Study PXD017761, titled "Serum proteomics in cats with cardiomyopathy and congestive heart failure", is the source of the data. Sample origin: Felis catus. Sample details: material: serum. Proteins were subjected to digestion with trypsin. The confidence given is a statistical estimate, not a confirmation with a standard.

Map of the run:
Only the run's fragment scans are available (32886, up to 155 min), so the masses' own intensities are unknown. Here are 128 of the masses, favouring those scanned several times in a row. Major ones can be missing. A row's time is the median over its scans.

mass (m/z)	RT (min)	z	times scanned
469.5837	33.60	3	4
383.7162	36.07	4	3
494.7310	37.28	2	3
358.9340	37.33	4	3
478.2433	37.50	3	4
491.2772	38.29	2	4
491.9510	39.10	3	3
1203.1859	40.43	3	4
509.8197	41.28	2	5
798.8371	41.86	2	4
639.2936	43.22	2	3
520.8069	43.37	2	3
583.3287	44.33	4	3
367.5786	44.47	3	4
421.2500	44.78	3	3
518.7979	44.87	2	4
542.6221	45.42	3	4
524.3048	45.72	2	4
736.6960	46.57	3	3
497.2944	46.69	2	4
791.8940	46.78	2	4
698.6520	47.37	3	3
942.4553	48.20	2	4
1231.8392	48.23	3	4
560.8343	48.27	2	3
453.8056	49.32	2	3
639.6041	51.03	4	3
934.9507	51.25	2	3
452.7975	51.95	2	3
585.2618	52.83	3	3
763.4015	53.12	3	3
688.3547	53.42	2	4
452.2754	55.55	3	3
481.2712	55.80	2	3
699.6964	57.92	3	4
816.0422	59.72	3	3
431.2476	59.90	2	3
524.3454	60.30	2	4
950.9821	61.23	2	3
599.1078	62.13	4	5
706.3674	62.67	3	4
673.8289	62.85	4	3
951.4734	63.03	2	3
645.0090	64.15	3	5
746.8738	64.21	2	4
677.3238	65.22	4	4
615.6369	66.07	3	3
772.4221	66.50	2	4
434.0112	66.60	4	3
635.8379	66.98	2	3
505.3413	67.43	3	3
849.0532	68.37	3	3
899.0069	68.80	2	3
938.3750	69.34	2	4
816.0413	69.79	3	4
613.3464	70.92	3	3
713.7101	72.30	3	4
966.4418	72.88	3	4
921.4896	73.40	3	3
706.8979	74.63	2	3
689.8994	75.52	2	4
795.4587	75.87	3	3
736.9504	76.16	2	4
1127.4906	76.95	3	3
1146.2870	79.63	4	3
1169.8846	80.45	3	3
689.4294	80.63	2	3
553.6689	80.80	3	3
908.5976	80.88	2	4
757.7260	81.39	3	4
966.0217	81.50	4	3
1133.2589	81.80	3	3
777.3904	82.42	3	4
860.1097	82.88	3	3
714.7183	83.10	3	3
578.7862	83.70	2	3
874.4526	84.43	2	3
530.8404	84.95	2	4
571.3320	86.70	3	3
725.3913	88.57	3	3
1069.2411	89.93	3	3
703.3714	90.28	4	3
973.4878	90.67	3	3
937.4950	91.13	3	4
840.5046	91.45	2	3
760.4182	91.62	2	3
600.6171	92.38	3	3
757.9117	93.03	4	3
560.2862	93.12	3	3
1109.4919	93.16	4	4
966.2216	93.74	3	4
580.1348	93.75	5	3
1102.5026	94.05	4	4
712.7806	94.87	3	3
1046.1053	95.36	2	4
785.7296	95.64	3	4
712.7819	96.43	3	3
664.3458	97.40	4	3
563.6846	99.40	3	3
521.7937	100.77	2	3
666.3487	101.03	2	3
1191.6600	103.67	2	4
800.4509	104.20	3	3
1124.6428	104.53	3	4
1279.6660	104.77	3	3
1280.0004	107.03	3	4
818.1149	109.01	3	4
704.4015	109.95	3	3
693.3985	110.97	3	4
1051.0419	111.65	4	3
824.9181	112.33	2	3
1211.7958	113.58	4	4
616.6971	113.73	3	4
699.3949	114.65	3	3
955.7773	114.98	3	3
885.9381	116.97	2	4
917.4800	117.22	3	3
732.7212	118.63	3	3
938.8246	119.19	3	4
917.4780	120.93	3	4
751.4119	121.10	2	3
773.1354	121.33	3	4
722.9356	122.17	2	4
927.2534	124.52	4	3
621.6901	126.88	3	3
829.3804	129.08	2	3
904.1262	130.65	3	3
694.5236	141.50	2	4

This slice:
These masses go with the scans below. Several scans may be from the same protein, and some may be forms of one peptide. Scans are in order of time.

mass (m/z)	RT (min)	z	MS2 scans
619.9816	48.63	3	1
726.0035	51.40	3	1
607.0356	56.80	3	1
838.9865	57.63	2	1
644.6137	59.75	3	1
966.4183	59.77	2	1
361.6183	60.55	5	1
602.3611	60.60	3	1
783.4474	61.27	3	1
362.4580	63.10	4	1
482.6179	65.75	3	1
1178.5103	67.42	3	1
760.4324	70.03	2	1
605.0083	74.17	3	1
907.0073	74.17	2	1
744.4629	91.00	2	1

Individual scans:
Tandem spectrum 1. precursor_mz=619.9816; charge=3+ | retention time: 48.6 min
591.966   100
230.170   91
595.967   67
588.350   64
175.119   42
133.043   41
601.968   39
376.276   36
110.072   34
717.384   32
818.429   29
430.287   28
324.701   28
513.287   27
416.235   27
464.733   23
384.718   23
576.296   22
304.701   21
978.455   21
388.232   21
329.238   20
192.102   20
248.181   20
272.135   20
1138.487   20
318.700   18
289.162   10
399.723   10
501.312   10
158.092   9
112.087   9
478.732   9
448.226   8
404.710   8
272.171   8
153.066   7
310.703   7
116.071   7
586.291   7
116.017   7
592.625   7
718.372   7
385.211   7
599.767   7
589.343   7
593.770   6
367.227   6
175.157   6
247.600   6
Top hit: no confident match

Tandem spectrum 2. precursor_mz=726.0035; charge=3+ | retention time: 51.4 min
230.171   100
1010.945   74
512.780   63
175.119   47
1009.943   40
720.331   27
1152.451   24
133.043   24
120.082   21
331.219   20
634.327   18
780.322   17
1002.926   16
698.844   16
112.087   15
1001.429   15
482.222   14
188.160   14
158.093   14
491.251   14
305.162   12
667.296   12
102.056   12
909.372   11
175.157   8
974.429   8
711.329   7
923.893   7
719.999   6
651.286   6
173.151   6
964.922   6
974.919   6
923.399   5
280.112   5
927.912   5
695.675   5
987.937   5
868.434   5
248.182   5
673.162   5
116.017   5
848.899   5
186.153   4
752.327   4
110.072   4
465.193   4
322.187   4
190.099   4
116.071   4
Top hit: (tmt)-TC(cam)C(cam)EEQDK(tmt)ANC(cam)FR - almost certain
From: Albumin domain-containing protein (AFM, A0ABI7XHI1)
Interpreted peaks: 102.056 [imm. E]; 112.087 [imm. R-17]; 120.082 [imm. F]; 133.043 [imm. C(cam)]; 158.093 [y1-17]; 175.119 [y1]; 230.171 [whole tag]; 305.162 [y2-17]; 322.187 [y2]; 331.219 [b1]; 465.193 [y3-17]; 482.222 [y3]; 491.251 [b2]; 512.780 [y6(2+)]; 634.327 [y8(2+)]; 651.286 [b3]; 667.296 [y5]; 698.844 [y9(2+)]; 719.999 [p-18(3+)]; 720.331 [p-17(3+)]; 752.327 [a4]; 780.322 [b4]; 909.372 [b5]; 923.399 [y12(2+)]; 927.912 [b11(2+)]; 1001.429 [b12(2+)]; 1152.451 [b7]

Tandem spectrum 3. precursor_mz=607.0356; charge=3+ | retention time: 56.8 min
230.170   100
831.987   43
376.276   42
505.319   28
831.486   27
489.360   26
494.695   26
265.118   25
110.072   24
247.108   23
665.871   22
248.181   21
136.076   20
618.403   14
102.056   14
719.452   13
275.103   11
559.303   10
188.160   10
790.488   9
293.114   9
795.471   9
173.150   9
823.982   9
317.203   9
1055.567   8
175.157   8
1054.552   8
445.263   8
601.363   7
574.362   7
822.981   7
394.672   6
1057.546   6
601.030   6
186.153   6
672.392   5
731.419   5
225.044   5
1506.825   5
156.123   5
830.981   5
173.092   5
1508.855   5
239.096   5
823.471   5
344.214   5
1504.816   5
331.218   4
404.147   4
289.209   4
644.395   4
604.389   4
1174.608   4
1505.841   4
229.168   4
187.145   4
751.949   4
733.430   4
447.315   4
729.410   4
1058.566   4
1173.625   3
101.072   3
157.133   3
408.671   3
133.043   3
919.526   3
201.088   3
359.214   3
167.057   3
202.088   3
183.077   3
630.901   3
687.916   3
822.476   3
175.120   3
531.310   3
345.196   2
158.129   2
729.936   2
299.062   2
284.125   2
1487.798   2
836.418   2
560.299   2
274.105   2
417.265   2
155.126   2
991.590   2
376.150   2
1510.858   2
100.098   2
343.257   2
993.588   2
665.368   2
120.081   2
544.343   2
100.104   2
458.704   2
Top hit: (tmt)-SQNLGK(tmt)EDLK(tmt) - almost certain
From: Albumin domain-containing protein (AFM, A0ABI7XHI1)
Interpreted peaks: 101.072 [imm. Q]; 102.056 [imm. E]; 230.170 [whole tag]; 289.209 [a1]; 317.203 [b1]; 376.276 [y1]; 417.265 [a2]; 445.263 [b2]; 489.360 [y2]; 531.310 [a3]; 559.303 [b3]; 574.362 [y6(2+)]; 601.030 [p-18(3+)]; 601.363 [p-17(3+)]; 604.389 [y3]; 630.901 [y7(2+)]; 644.395 [a4]; 665.871 [b8(2+)]; 672.392 [b4]; 687.916 [y8(2+)]; 729.410 [b5]; 733.430 [y4]; 751.949 [y9(2+)]

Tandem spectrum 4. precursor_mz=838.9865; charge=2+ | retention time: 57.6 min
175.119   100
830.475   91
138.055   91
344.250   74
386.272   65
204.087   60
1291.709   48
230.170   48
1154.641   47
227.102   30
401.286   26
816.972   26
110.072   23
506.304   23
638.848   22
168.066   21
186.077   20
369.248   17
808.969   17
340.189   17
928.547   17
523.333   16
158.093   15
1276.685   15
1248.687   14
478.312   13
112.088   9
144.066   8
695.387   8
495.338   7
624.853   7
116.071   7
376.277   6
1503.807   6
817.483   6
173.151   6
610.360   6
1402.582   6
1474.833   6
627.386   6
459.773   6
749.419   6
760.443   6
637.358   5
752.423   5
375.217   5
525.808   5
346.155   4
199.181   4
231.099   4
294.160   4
Top hit: (tmt)-RHPELSTPELLR - almost certain
From: Albumin domain-containing protein (AFM, A0ABI7XHI1)
Interpreted peaks: 110.072 [imm. H]; 112.088 [imm. R-17]; 158.093 [y1-17]; 175.119 [y1]; 227.102 [internal PE]; 230.170 [whole tag]; 340.189 [internal PEL]; 386.272 [b1]; 401.286 [y3]; 495.338 [a2]; 506.304 [b2-17]; 523.333 [b2]; 525.808 [b7(2+)]; 610.360 [y5-17]; 627.386 [y5]; 637.358 [y11-18(2+)]; 638.848 [b9(2+)]; 695.387 [b10(2+)]; 749.419 [b4]; 830.475 [p-17(2+)]; 928.547 [y8]; 1154.641 [y10]; 1248.687 [a9]; 1276.685 [b9]; 1291.709 [y11]

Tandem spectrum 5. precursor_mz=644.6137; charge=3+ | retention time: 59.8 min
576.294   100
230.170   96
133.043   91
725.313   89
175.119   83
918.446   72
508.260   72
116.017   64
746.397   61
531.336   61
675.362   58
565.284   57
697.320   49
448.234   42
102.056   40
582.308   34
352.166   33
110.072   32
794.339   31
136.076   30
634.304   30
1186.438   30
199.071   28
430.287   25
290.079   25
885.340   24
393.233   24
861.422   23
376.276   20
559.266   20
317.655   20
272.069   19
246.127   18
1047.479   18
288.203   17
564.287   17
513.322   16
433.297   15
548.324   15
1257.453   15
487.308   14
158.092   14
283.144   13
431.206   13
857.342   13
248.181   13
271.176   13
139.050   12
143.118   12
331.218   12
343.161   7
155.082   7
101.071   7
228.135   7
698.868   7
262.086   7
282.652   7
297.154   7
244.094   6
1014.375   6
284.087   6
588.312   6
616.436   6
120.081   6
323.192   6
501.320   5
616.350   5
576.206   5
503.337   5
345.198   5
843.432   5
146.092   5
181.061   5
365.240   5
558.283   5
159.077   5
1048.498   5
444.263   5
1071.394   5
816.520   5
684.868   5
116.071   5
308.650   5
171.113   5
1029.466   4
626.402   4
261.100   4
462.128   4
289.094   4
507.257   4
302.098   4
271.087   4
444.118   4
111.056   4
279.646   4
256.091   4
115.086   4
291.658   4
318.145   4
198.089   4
Top hit: (tmt)-YDGC(cam)C(cam)EGDAVQC(cam)IR - almost certain
From: Albumin domain-containing protein (AFM, A0ABI7XHI1)
Interpreted peaks: 101.071 [imm. Q]; 102.056 [imm. E]; 133.043 [imm. C(cam)]; 136.076 [imm. Y]; 143.118 [internal AV-28]; 158.092 [y1-17]; 171.113 [internal AV]; 175.119 [y1]; 228.135 [internal VQ]; 230.170 [whole tag]; 244.094 [internal GDA]; 261.100 [internal QC(cam)-28]; 262.086 [internal C(cam)E-28]; 271.176 [y2-17]; 272.069 [internal C(cam)E-18]; 284.087 [internal EGD-18]; 288.203 [y2]; 289.094 [internal QC(cam)]; 290.079 [internal C(cam)E]; 302.098 [internal EGD]; 343.161 [internal GDAV]; 365.240 [a1]; 393.233 [b1]; 431.206 [y3-17]; 448.234 [y3]; 462.128 [internal C(cam)EGD]; 508.260 [b2]; 558.283 [y4-18]; 559.266 [y4-17]; 565.284 [b3]; 576.294 [y4]; 675.362 [y5]; 697.320 [a4]; 725.313 [b4]; 746.397 [y6]; 861.422 [y7]; 885.340 [b5]; 918.446 [y8]; 1014.375 [b6]; 1029.466 [y9-18]; 1047.479 [y9]; 1071.394 [b7]; 1186.438 [b8]; 1257.453 [b9]

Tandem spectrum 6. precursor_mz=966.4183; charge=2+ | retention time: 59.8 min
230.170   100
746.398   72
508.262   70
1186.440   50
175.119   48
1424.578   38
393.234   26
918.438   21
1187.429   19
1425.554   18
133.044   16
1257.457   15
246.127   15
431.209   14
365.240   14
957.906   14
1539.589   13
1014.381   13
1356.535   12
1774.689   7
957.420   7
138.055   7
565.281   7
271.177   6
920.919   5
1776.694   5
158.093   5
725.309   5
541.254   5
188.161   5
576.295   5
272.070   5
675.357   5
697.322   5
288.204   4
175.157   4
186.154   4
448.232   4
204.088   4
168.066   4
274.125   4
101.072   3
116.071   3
The same neutral mass as scan 5, in a different charge state and at about the same time. Shared peaks include that scan's b9, y1, y2, y3, y4, y5, y6 and y8.
Top hit: (tmt)-YDGC(cam)C(cam)EGDAVQC(cam)IR - almost certain
From: Albumin domain-containing protein (AFM, A0ABI7XHI1)
Interpreted peaks: 101.072 [imm. Q]; 133.044 [imm. C(cam)]; 158.093 [y1-17]; 175.119 [y1]; 230.170 [whole tag]; 271.177 [y2-17]; 288.204 [y2]; 365.240 [a1]; 393.234 [b1]; 431.209 [y7(2+)]; 448.232 [y3]; 508.262 [b2]; 565.281 [b3]; 576.295 [y4]; 675.357 [y5]; 725.309 [b4]; 746.398 [y6]; 918.438 [y8]; 957.420 [p-18(2+)]; 957.906 [p-17(2+)]; 1014.381 [b6]; 1186.440 [b8]; 1257.457 [b9]; 1356.535 [b10]; 1424.578 [y12]; 1539.589 [y13]

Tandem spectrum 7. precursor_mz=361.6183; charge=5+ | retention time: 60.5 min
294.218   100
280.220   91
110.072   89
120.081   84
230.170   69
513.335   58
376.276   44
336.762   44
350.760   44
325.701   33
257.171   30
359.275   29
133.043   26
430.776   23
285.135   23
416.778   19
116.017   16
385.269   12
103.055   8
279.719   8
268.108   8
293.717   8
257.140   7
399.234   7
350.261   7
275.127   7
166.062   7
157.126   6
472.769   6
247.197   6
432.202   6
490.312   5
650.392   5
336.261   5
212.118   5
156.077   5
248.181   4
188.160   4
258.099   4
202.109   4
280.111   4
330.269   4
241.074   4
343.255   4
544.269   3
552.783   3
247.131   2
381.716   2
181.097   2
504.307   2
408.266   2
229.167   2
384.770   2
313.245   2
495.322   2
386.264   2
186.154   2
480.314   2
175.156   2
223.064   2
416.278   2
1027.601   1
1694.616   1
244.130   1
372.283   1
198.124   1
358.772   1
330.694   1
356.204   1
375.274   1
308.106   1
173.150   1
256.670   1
Top hit: (tmt)-K(tmt)LC(cam)FFHHK(tmt) - almost certain
From: Albumin domain-containing protein (AFM, A0ABI7XHI1)
Interpreted peaks: 110.072 [imm. H]; 120.081 [imm. F]; 133.043 [imm. C(cam)]; 230.170 [whole tag]; 247.131 [internal HH-28]; 257.140 [internal FH-28]; 257.171 [y2(2+)]; 275.127 [internal HH]; 280.111 [internal C(cam)F-28]; 285.135 [internal FH]; 294.218 [b1(2+)]; 308.106 [internal C(cam)F]; 325.701 [y3(2+)]; 350.760 [b2(2+)]; 376.276 [y1]; 399.234 [y4(2+)]; 430.776 [b3(2+)]; 432.202 [internal FFH]; 472.769 [y5(2+)]; 495.322 [y2-18]; 504.307 [b4(2+)]; 513.335 [y2]; 544.269 [y6-17(2+)]; 552.783 [y6(2+)]; 650.392 [y3]

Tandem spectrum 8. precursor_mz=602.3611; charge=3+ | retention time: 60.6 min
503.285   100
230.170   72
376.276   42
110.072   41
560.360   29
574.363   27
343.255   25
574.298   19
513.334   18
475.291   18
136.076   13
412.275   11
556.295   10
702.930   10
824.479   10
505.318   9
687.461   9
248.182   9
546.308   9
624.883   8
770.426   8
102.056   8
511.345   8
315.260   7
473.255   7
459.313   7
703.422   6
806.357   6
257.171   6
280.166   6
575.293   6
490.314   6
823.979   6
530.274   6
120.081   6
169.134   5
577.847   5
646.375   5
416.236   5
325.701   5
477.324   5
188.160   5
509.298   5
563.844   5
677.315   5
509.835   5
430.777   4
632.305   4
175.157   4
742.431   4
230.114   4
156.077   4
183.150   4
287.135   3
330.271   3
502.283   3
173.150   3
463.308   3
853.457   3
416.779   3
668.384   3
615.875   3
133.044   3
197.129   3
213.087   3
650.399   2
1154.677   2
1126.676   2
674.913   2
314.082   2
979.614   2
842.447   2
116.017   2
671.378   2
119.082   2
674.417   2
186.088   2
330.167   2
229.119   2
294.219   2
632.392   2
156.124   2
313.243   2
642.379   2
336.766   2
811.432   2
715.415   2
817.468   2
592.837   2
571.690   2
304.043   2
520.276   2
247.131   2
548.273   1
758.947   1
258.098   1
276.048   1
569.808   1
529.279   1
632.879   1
Top hit: (tmt)-K(tmt)LC(cam)FFHHK(tmt) at M+1 - highly likely
From: Albumin domain-containing protein (AFM, A0ABI7XHI1)
Interpreted peaks: 110.072 [imm. H]; 120.081 [imm. F]; 133.044 [imm. C(cam)]; 230.170 [whole tag]; 257.171 [y2(2+)]; 294.219 [b1(2+)]; 325.701 [y3(2+)]; 376.276 [y1]; 430.777 [b3(2+)]; 513.334 [y2]; 577.847 [b5(2+)]; 646.375 [b6(2+)]; 650.399 [y3]; 1154.677 [b5]

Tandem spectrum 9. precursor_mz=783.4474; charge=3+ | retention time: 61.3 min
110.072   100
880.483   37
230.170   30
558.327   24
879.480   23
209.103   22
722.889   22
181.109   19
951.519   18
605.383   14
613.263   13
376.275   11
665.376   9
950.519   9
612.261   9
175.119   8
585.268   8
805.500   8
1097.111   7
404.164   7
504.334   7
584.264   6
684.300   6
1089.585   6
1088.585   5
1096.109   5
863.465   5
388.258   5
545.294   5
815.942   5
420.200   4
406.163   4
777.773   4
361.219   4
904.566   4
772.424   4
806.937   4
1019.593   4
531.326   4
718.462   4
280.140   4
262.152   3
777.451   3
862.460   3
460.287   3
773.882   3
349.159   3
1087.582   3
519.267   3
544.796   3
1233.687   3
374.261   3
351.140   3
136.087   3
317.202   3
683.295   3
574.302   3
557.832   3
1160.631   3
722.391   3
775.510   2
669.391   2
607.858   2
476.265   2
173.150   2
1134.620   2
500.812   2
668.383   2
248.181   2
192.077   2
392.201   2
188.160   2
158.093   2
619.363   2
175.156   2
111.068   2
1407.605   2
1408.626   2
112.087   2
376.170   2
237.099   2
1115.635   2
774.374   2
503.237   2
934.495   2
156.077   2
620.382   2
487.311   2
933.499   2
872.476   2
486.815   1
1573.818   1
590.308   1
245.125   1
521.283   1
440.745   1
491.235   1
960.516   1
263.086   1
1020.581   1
Top hit: (tmt)-STK(tmt)PQDVDDVSITQK(tmt) - almost certain
From: Albumin domain-containing protein (AFM, A0ABI7XHI1)
Interpreted peaks: 230.170 [whole tag]; 317.202 [b1]; 376.275 [y1]; 388.258 [b3(2+)]; 487.311 [y2-17]; 500.812 [b5(2+)]; 504.334 [y2]; 558.327 [b6(2+)]; 605.383 [y3]; 607.858 [b7(2+)]; 665.376 [b8(2+)]; 718.462 [y4]; 722.889 [b9(2+)]; 772.424 [b10(2+)]; 775.510 [b3]; 777.451 [p-18(3+)]; 777.773 [p-17(3+)]; 805.500 [y5]; 806.937 [b11-18(2+)]; 815.942 [b11(2+)]; 863.465 [b12-18(2+)]; 872.476 [b12(2+)]; 904.566 [y6]; 1019.593 [y7]; 1115.635 [b6]; 1134.620 [y8]; 1233.687 [y9]; 1573.818 [y12]

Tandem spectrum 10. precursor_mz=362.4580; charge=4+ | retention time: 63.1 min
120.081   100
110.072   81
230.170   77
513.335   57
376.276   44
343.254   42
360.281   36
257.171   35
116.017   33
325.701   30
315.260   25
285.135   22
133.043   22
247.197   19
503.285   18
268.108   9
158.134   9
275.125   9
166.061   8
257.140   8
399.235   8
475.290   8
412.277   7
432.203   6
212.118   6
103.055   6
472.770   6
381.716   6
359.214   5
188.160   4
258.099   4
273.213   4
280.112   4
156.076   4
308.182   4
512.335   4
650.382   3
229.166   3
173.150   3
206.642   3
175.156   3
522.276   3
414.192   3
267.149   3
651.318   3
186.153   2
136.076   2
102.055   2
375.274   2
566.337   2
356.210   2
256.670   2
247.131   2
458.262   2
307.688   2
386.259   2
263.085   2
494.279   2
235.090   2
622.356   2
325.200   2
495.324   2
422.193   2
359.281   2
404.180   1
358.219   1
Compared with scan 7, this peptide measures about 357.25 Da lighter. Shared peaks include scan 7's y1, y2, y2(2+), y3(2+), y4(2+) and y5(2+).
Top hit: (tmt)-LC(cam)FFHHK(tmt) - almost certain
From: Albumin domain-containing protein (AFM, A0ABI7XHI1)
Interpreted peaks: 110.072 [imm. H]; 120.081 [imm. F]; 133.043 [imm. C(cam)]; 230.170 [whole tag]; 247.131 [internal HH-28]; 257.140 [internal FH-28]; 257.171 [y2(2+)]; 275.125 [internal HH]; 285.135 [internal FH]; 315.260 [a1]; 325.701 [y3(2+)]; 343.254 [b1]; 376.276 [y1]; 399.235 [y4(2+)]; 422.193 [internal FHH]; 432.203 [internal FFH]; 472.770 [y5(2+)]; 475.290 [a2]; 495.324 [y2-18]; 503.285 [b2]; 513.335 [y2]; 622.356 [a3]

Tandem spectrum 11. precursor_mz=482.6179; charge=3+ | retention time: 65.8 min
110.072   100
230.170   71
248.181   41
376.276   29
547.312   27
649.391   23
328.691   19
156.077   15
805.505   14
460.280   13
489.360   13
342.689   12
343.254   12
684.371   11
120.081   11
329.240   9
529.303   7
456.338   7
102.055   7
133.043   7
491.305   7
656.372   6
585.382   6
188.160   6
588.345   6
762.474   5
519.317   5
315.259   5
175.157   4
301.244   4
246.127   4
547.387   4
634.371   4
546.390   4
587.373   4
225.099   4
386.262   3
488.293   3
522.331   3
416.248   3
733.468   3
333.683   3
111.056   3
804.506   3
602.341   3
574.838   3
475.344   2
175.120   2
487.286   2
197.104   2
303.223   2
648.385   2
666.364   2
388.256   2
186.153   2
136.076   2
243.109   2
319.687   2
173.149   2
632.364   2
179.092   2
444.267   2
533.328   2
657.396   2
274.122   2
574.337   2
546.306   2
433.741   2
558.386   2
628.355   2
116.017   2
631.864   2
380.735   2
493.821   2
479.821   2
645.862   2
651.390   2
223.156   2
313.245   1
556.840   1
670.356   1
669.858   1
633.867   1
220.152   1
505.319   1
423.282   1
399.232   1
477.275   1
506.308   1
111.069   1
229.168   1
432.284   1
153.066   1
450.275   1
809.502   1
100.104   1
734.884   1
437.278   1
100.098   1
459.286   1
Top hit: (tmt)-VMSHIC(cam)LK(tmt) - almost certain
From: Albumin domain-containing protein (AFM, A0ABI7XHI1)
Interpreted peaks: 110.072 [imm. H]; 133.043 [imm. C(cam)]; 197.104 [internal SH-28]; 225.099 [internal SH]; 230.170 [whole tag]; 246.127 [internal IC(cam)-28]; 274.122 [internal IC(cam)]; 301.244 [a1]; 329.240 [b1]; 333.683 [b4-18(2+)]; 342.689 [b4(2+)]; 376.276 [y1]; 399.232 [b5(2+)]; 432.284 [a2]; 450.275 [y5(2+)]; 460.280 [b2]; 489.360 [y2]; 519.317 [a3]; 529.303 [b3-18]; 547.312 [b3]; 632.364 [y3-17]; 649.391 [y3]; 656.372 [a4]; 666.364 [b4-18]; 684.371 [b4]; 762.474 [y4]

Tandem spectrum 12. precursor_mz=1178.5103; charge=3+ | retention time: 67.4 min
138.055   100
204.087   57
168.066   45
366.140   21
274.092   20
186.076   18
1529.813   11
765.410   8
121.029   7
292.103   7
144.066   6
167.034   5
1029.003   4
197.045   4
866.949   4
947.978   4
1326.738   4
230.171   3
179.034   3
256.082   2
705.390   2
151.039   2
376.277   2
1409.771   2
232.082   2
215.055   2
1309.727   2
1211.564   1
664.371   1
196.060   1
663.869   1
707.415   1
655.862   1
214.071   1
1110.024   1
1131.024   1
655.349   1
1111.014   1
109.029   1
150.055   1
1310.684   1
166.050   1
Top hit: (tmt)-FN(HexNAc4Hex5NeuAc2)ETTEK(tmt) at M+2 - highly likely
From: Albumin domain-containing protein (AFM, A0ABI7XHI1)
Interpreted peaks: 138.055 [oxonium HexNAc fragment]; 144.066 [oxonium HexNAc fragment]; 168.066 [oxonium HexNAc-2H2O]; 186.076 [oxonium HexNAc-H2O]; 204.087 [oxonium HexNAc]; 230.171 [whole tag]; 274.092 [oxonium NeuAc-H2O]; 292.103 [oxonium NeuAc]; 366.140 [oxonium HexHexNAc]; 376.277 [y1]; 663.869 [Y0(2+)]; 664.371 [Y0(2+) M+1]; 707.415 [y4]; 765.410 [Y1(2+)]; 866.949 [Y2(2+)]; 947.978 [Y3(2+)]; 1029.003 [Y4(2+)]; 1110.024 [Y5(2+)]; 1326.738 [Y0]; 1529.813 [Y1]

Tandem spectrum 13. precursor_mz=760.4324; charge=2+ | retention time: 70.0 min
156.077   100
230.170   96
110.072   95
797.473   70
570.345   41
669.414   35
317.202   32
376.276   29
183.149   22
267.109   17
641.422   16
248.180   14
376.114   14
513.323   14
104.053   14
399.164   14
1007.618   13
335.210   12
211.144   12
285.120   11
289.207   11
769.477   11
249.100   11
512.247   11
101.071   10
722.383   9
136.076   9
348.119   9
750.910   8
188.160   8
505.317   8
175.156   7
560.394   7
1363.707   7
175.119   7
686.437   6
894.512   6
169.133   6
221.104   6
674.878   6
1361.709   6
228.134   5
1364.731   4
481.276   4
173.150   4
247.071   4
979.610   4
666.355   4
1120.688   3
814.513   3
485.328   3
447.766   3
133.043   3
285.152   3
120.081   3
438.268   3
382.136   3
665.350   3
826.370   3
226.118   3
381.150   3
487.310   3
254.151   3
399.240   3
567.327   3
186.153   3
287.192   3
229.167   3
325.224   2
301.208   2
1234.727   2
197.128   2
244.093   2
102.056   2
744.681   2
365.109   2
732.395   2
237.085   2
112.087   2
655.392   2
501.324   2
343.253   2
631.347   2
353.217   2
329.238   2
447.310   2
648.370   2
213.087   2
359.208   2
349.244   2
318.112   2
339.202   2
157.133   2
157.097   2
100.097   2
Top hit: not identified

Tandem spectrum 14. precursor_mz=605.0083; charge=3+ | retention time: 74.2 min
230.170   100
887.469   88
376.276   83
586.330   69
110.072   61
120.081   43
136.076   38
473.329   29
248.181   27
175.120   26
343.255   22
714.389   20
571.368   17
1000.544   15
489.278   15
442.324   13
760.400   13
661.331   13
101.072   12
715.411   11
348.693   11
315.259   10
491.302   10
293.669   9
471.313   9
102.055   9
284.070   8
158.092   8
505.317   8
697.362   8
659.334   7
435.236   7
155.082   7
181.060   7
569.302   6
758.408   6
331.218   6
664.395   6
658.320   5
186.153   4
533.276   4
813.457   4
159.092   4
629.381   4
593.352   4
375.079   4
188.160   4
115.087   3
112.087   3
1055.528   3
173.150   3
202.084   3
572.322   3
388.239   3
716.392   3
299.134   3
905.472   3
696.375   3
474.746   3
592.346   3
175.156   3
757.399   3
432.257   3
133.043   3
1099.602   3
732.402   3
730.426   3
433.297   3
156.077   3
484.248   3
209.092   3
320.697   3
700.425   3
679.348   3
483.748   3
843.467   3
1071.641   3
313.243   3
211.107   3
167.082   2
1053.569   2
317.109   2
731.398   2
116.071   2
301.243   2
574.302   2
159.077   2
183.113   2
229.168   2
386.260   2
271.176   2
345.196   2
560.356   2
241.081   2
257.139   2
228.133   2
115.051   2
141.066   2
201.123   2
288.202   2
Top hit: (tmt)-LVESGGDLVQPGGSLR - almost certain
From: IgH variable region (A0A291NH14)
Interpreted peaks: 101.072 [imm. Q]; 102.055 [imm. E]; 112.087 [imm. R-17]; 158.092 [y1-17]; 175.120 [y1]; 202.084 [internal SGG]; 230.170 [whole tag]; 271.176 [y2-17]; 288.202 [y2]; 293.669 [y6(2+)]; 299.134 [internal PGGS]; 315.259 [a1]; 317.109 [internal SGGD]; 343.255 [b1]; 348.693 [y7-18(2+)]; 432.257 [y4]; 442.324 [b2]; 489.278 [y5]; 569.302 [y6-17]; 571.368 [b3]; 586.330 [y6]; 696.375 [y7-18]; 697.362 [y7-17]; 714.389 [y7]; 715.411 [b5]; 813.457 [y8]; 887.469 [b7]; 1000.544 [b8]; 1099.602 [b9]

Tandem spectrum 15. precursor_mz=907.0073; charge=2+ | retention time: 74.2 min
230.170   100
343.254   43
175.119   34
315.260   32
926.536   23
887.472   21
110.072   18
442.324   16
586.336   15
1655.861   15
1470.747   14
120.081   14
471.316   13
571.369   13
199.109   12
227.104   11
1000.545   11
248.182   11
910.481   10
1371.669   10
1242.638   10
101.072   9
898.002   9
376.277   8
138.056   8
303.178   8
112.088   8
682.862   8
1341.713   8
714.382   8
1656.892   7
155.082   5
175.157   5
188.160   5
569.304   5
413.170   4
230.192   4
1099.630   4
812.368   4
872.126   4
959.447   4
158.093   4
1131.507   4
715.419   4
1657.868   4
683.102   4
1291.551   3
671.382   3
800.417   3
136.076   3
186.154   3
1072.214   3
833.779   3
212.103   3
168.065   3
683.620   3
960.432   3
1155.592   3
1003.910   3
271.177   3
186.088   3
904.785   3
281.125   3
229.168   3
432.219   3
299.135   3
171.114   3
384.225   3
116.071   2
Same neutral mass as scan 14, in a different charge state and at about the same time. Shared peaks include scan 14's b2, b3, b5, b7, b8, y1, y6 and y7.
Top hit: (tmt)-LVESGGDLVQPGGSLR - almost certain
From: IgH variable region (A0A291NH14)
Interpreted peaks: 101.072 [imm. Q]; 112.088 [imm. R-17]; 155.082 [internal PG]; 158.093 [y1-17]; 175.119 [y1]; 212.103 [internal PGG]; 230.170 [whole tag]; 271.177 [y2-17]; 299.135 [internal PGGS]; 315.260 [a1]; 343.254 [b1]; 442.324 [b2]; 569.304 [y6-17]; 571.369 [b3]; 586.336 [y6]; 714.382 [y7]; 715.419 [b5]; 887.472 [b7]; 898.002 [p-18(2+)]; 926.536 [y9]; 1000.545 [b8]; 1099.630 [b9]; 1155.592 [y12]; 1242.638 [y13]; 1371.669 [y14]; 1470.747 [y15]

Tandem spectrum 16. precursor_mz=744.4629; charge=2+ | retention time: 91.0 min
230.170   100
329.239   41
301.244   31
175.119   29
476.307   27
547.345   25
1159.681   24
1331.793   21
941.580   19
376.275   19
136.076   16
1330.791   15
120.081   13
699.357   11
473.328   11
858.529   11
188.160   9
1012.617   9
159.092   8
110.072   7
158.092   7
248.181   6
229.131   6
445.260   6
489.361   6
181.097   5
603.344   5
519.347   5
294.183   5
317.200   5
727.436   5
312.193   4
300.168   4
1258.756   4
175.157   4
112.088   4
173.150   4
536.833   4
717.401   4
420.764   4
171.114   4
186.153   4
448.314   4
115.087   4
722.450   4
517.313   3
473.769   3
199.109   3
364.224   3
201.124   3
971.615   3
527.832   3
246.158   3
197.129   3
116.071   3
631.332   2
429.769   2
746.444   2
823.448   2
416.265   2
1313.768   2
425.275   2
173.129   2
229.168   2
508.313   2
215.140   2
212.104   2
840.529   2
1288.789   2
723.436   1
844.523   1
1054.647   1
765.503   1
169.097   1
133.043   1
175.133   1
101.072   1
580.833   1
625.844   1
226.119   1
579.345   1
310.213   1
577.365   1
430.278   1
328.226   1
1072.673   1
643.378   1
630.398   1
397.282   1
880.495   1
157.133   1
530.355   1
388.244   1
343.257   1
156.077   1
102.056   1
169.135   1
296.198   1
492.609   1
Top hit: (tmt)-VFAPTLLTVAAR - almost certain
From: Albumin domain-containing protein (AFM, A0ABI7XHI1)
Interpreted peaks: 112.088 [imm. R-17]; 120.081 [imm. F]; 158.092 [y1-17]; 169.097 [internal AP]; 171.114 [internal VA]; 173.129 [internal TV-28]; 175.119 [y1]; 181.097 [internal PT-18]; 197.129 [internal TL-18]; 199.109 [internal PT]; 201.124 [internal TV]; 215.140 [internal TL]; 229.131 [y2-17]; 230.170 [whole tag]; 246.158 [y2]; 294.183 [internal PTL-18]; 300.168 [y3-17]; 301.244 [a1]; 310.213 [internal TLL-18]; 312.193 [internal PTL]; 328.226 [internal TLL]; 329.239 [b1]; 416.265 [y4]; 425.275 [internal PTLL]; 448.314 [a2]; 476.307 [b2]; 517.313 [y5]; 519.347 [a3]; 547.345 [b3]; 630.398 [y6]; 727.436 [b5-18]; 840.529 [b6-18]; 844.523 [y8]; 858.529 [b6]; 941.580 [y9]; 971.615 [b7]; 1012.617 [y10]; 1054.647 [b8-18]; 1072.673 [b8]; 1159.681 [y11]

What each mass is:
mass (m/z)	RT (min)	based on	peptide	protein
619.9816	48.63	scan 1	unknown	-
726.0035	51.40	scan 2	(tmt)-TC(cam)C(cam)EEQDK(tmt)ANC(cam)FR	AFM
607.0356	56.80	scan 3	(tmt)-SQNLGK(tmt)EDLK(tmt)	AFM
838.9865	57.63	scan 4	(tmt)-RHPELSTPELLR	AFM
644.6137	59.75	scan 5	(tmt)-YDGC(cam)C(cam)EGDAVQC(cam)IR	AFM
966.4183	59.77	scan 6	(tmt)-YDGC(cam)C(cam)EGDAVQC(cam)IR	AFM
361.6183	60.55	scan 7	(tmt)-K(tmt)LC(cam)FFHHK(tmt)	AFM
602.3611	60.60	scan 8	(tmt)-K(tmt)LC(cam)FFHHK(tmt) at M+1	AFM
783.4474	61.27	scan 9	(tmt)-STK(tmt)PQDVDDVSITQK(tmt)	AFM
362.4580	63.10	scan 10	(tmt)-LC(cam)FFHHK(tmt)	AFM
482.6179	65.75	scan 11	(tmt)-VMSHIC(cam)LK(tmt)	AFM
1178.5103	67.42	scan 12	(tmt)-FN(HexNAc4Hex5NeuAc2)ETTEK(tmt) at M+2	AFM
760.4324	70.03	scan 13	unknown	-
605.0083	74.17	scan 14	(tmt)-LVESGGDLVQPGGSLR	IgH variable region (A0A291NH14)
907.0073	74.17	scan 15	(tmt)-LVESGGDLVQPGGSLR	IgH variable region (A0A291NH14)
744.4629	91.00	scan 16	(tmt)-VFAPTLLTVAAR	AFM

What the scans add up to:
- Scans 2, 3, 4, 5, 6, 7, 8, 9, 10, 11, 12 and 16: 10 peptides of Albumin domain-containing protein (AFM, A0ABI7XHI1). These scans cover residues 23-37, 122-129, 173-184, 191-203, 266-279, 284-291, 361-372, 401-407 and 419-428 of its 601 residues.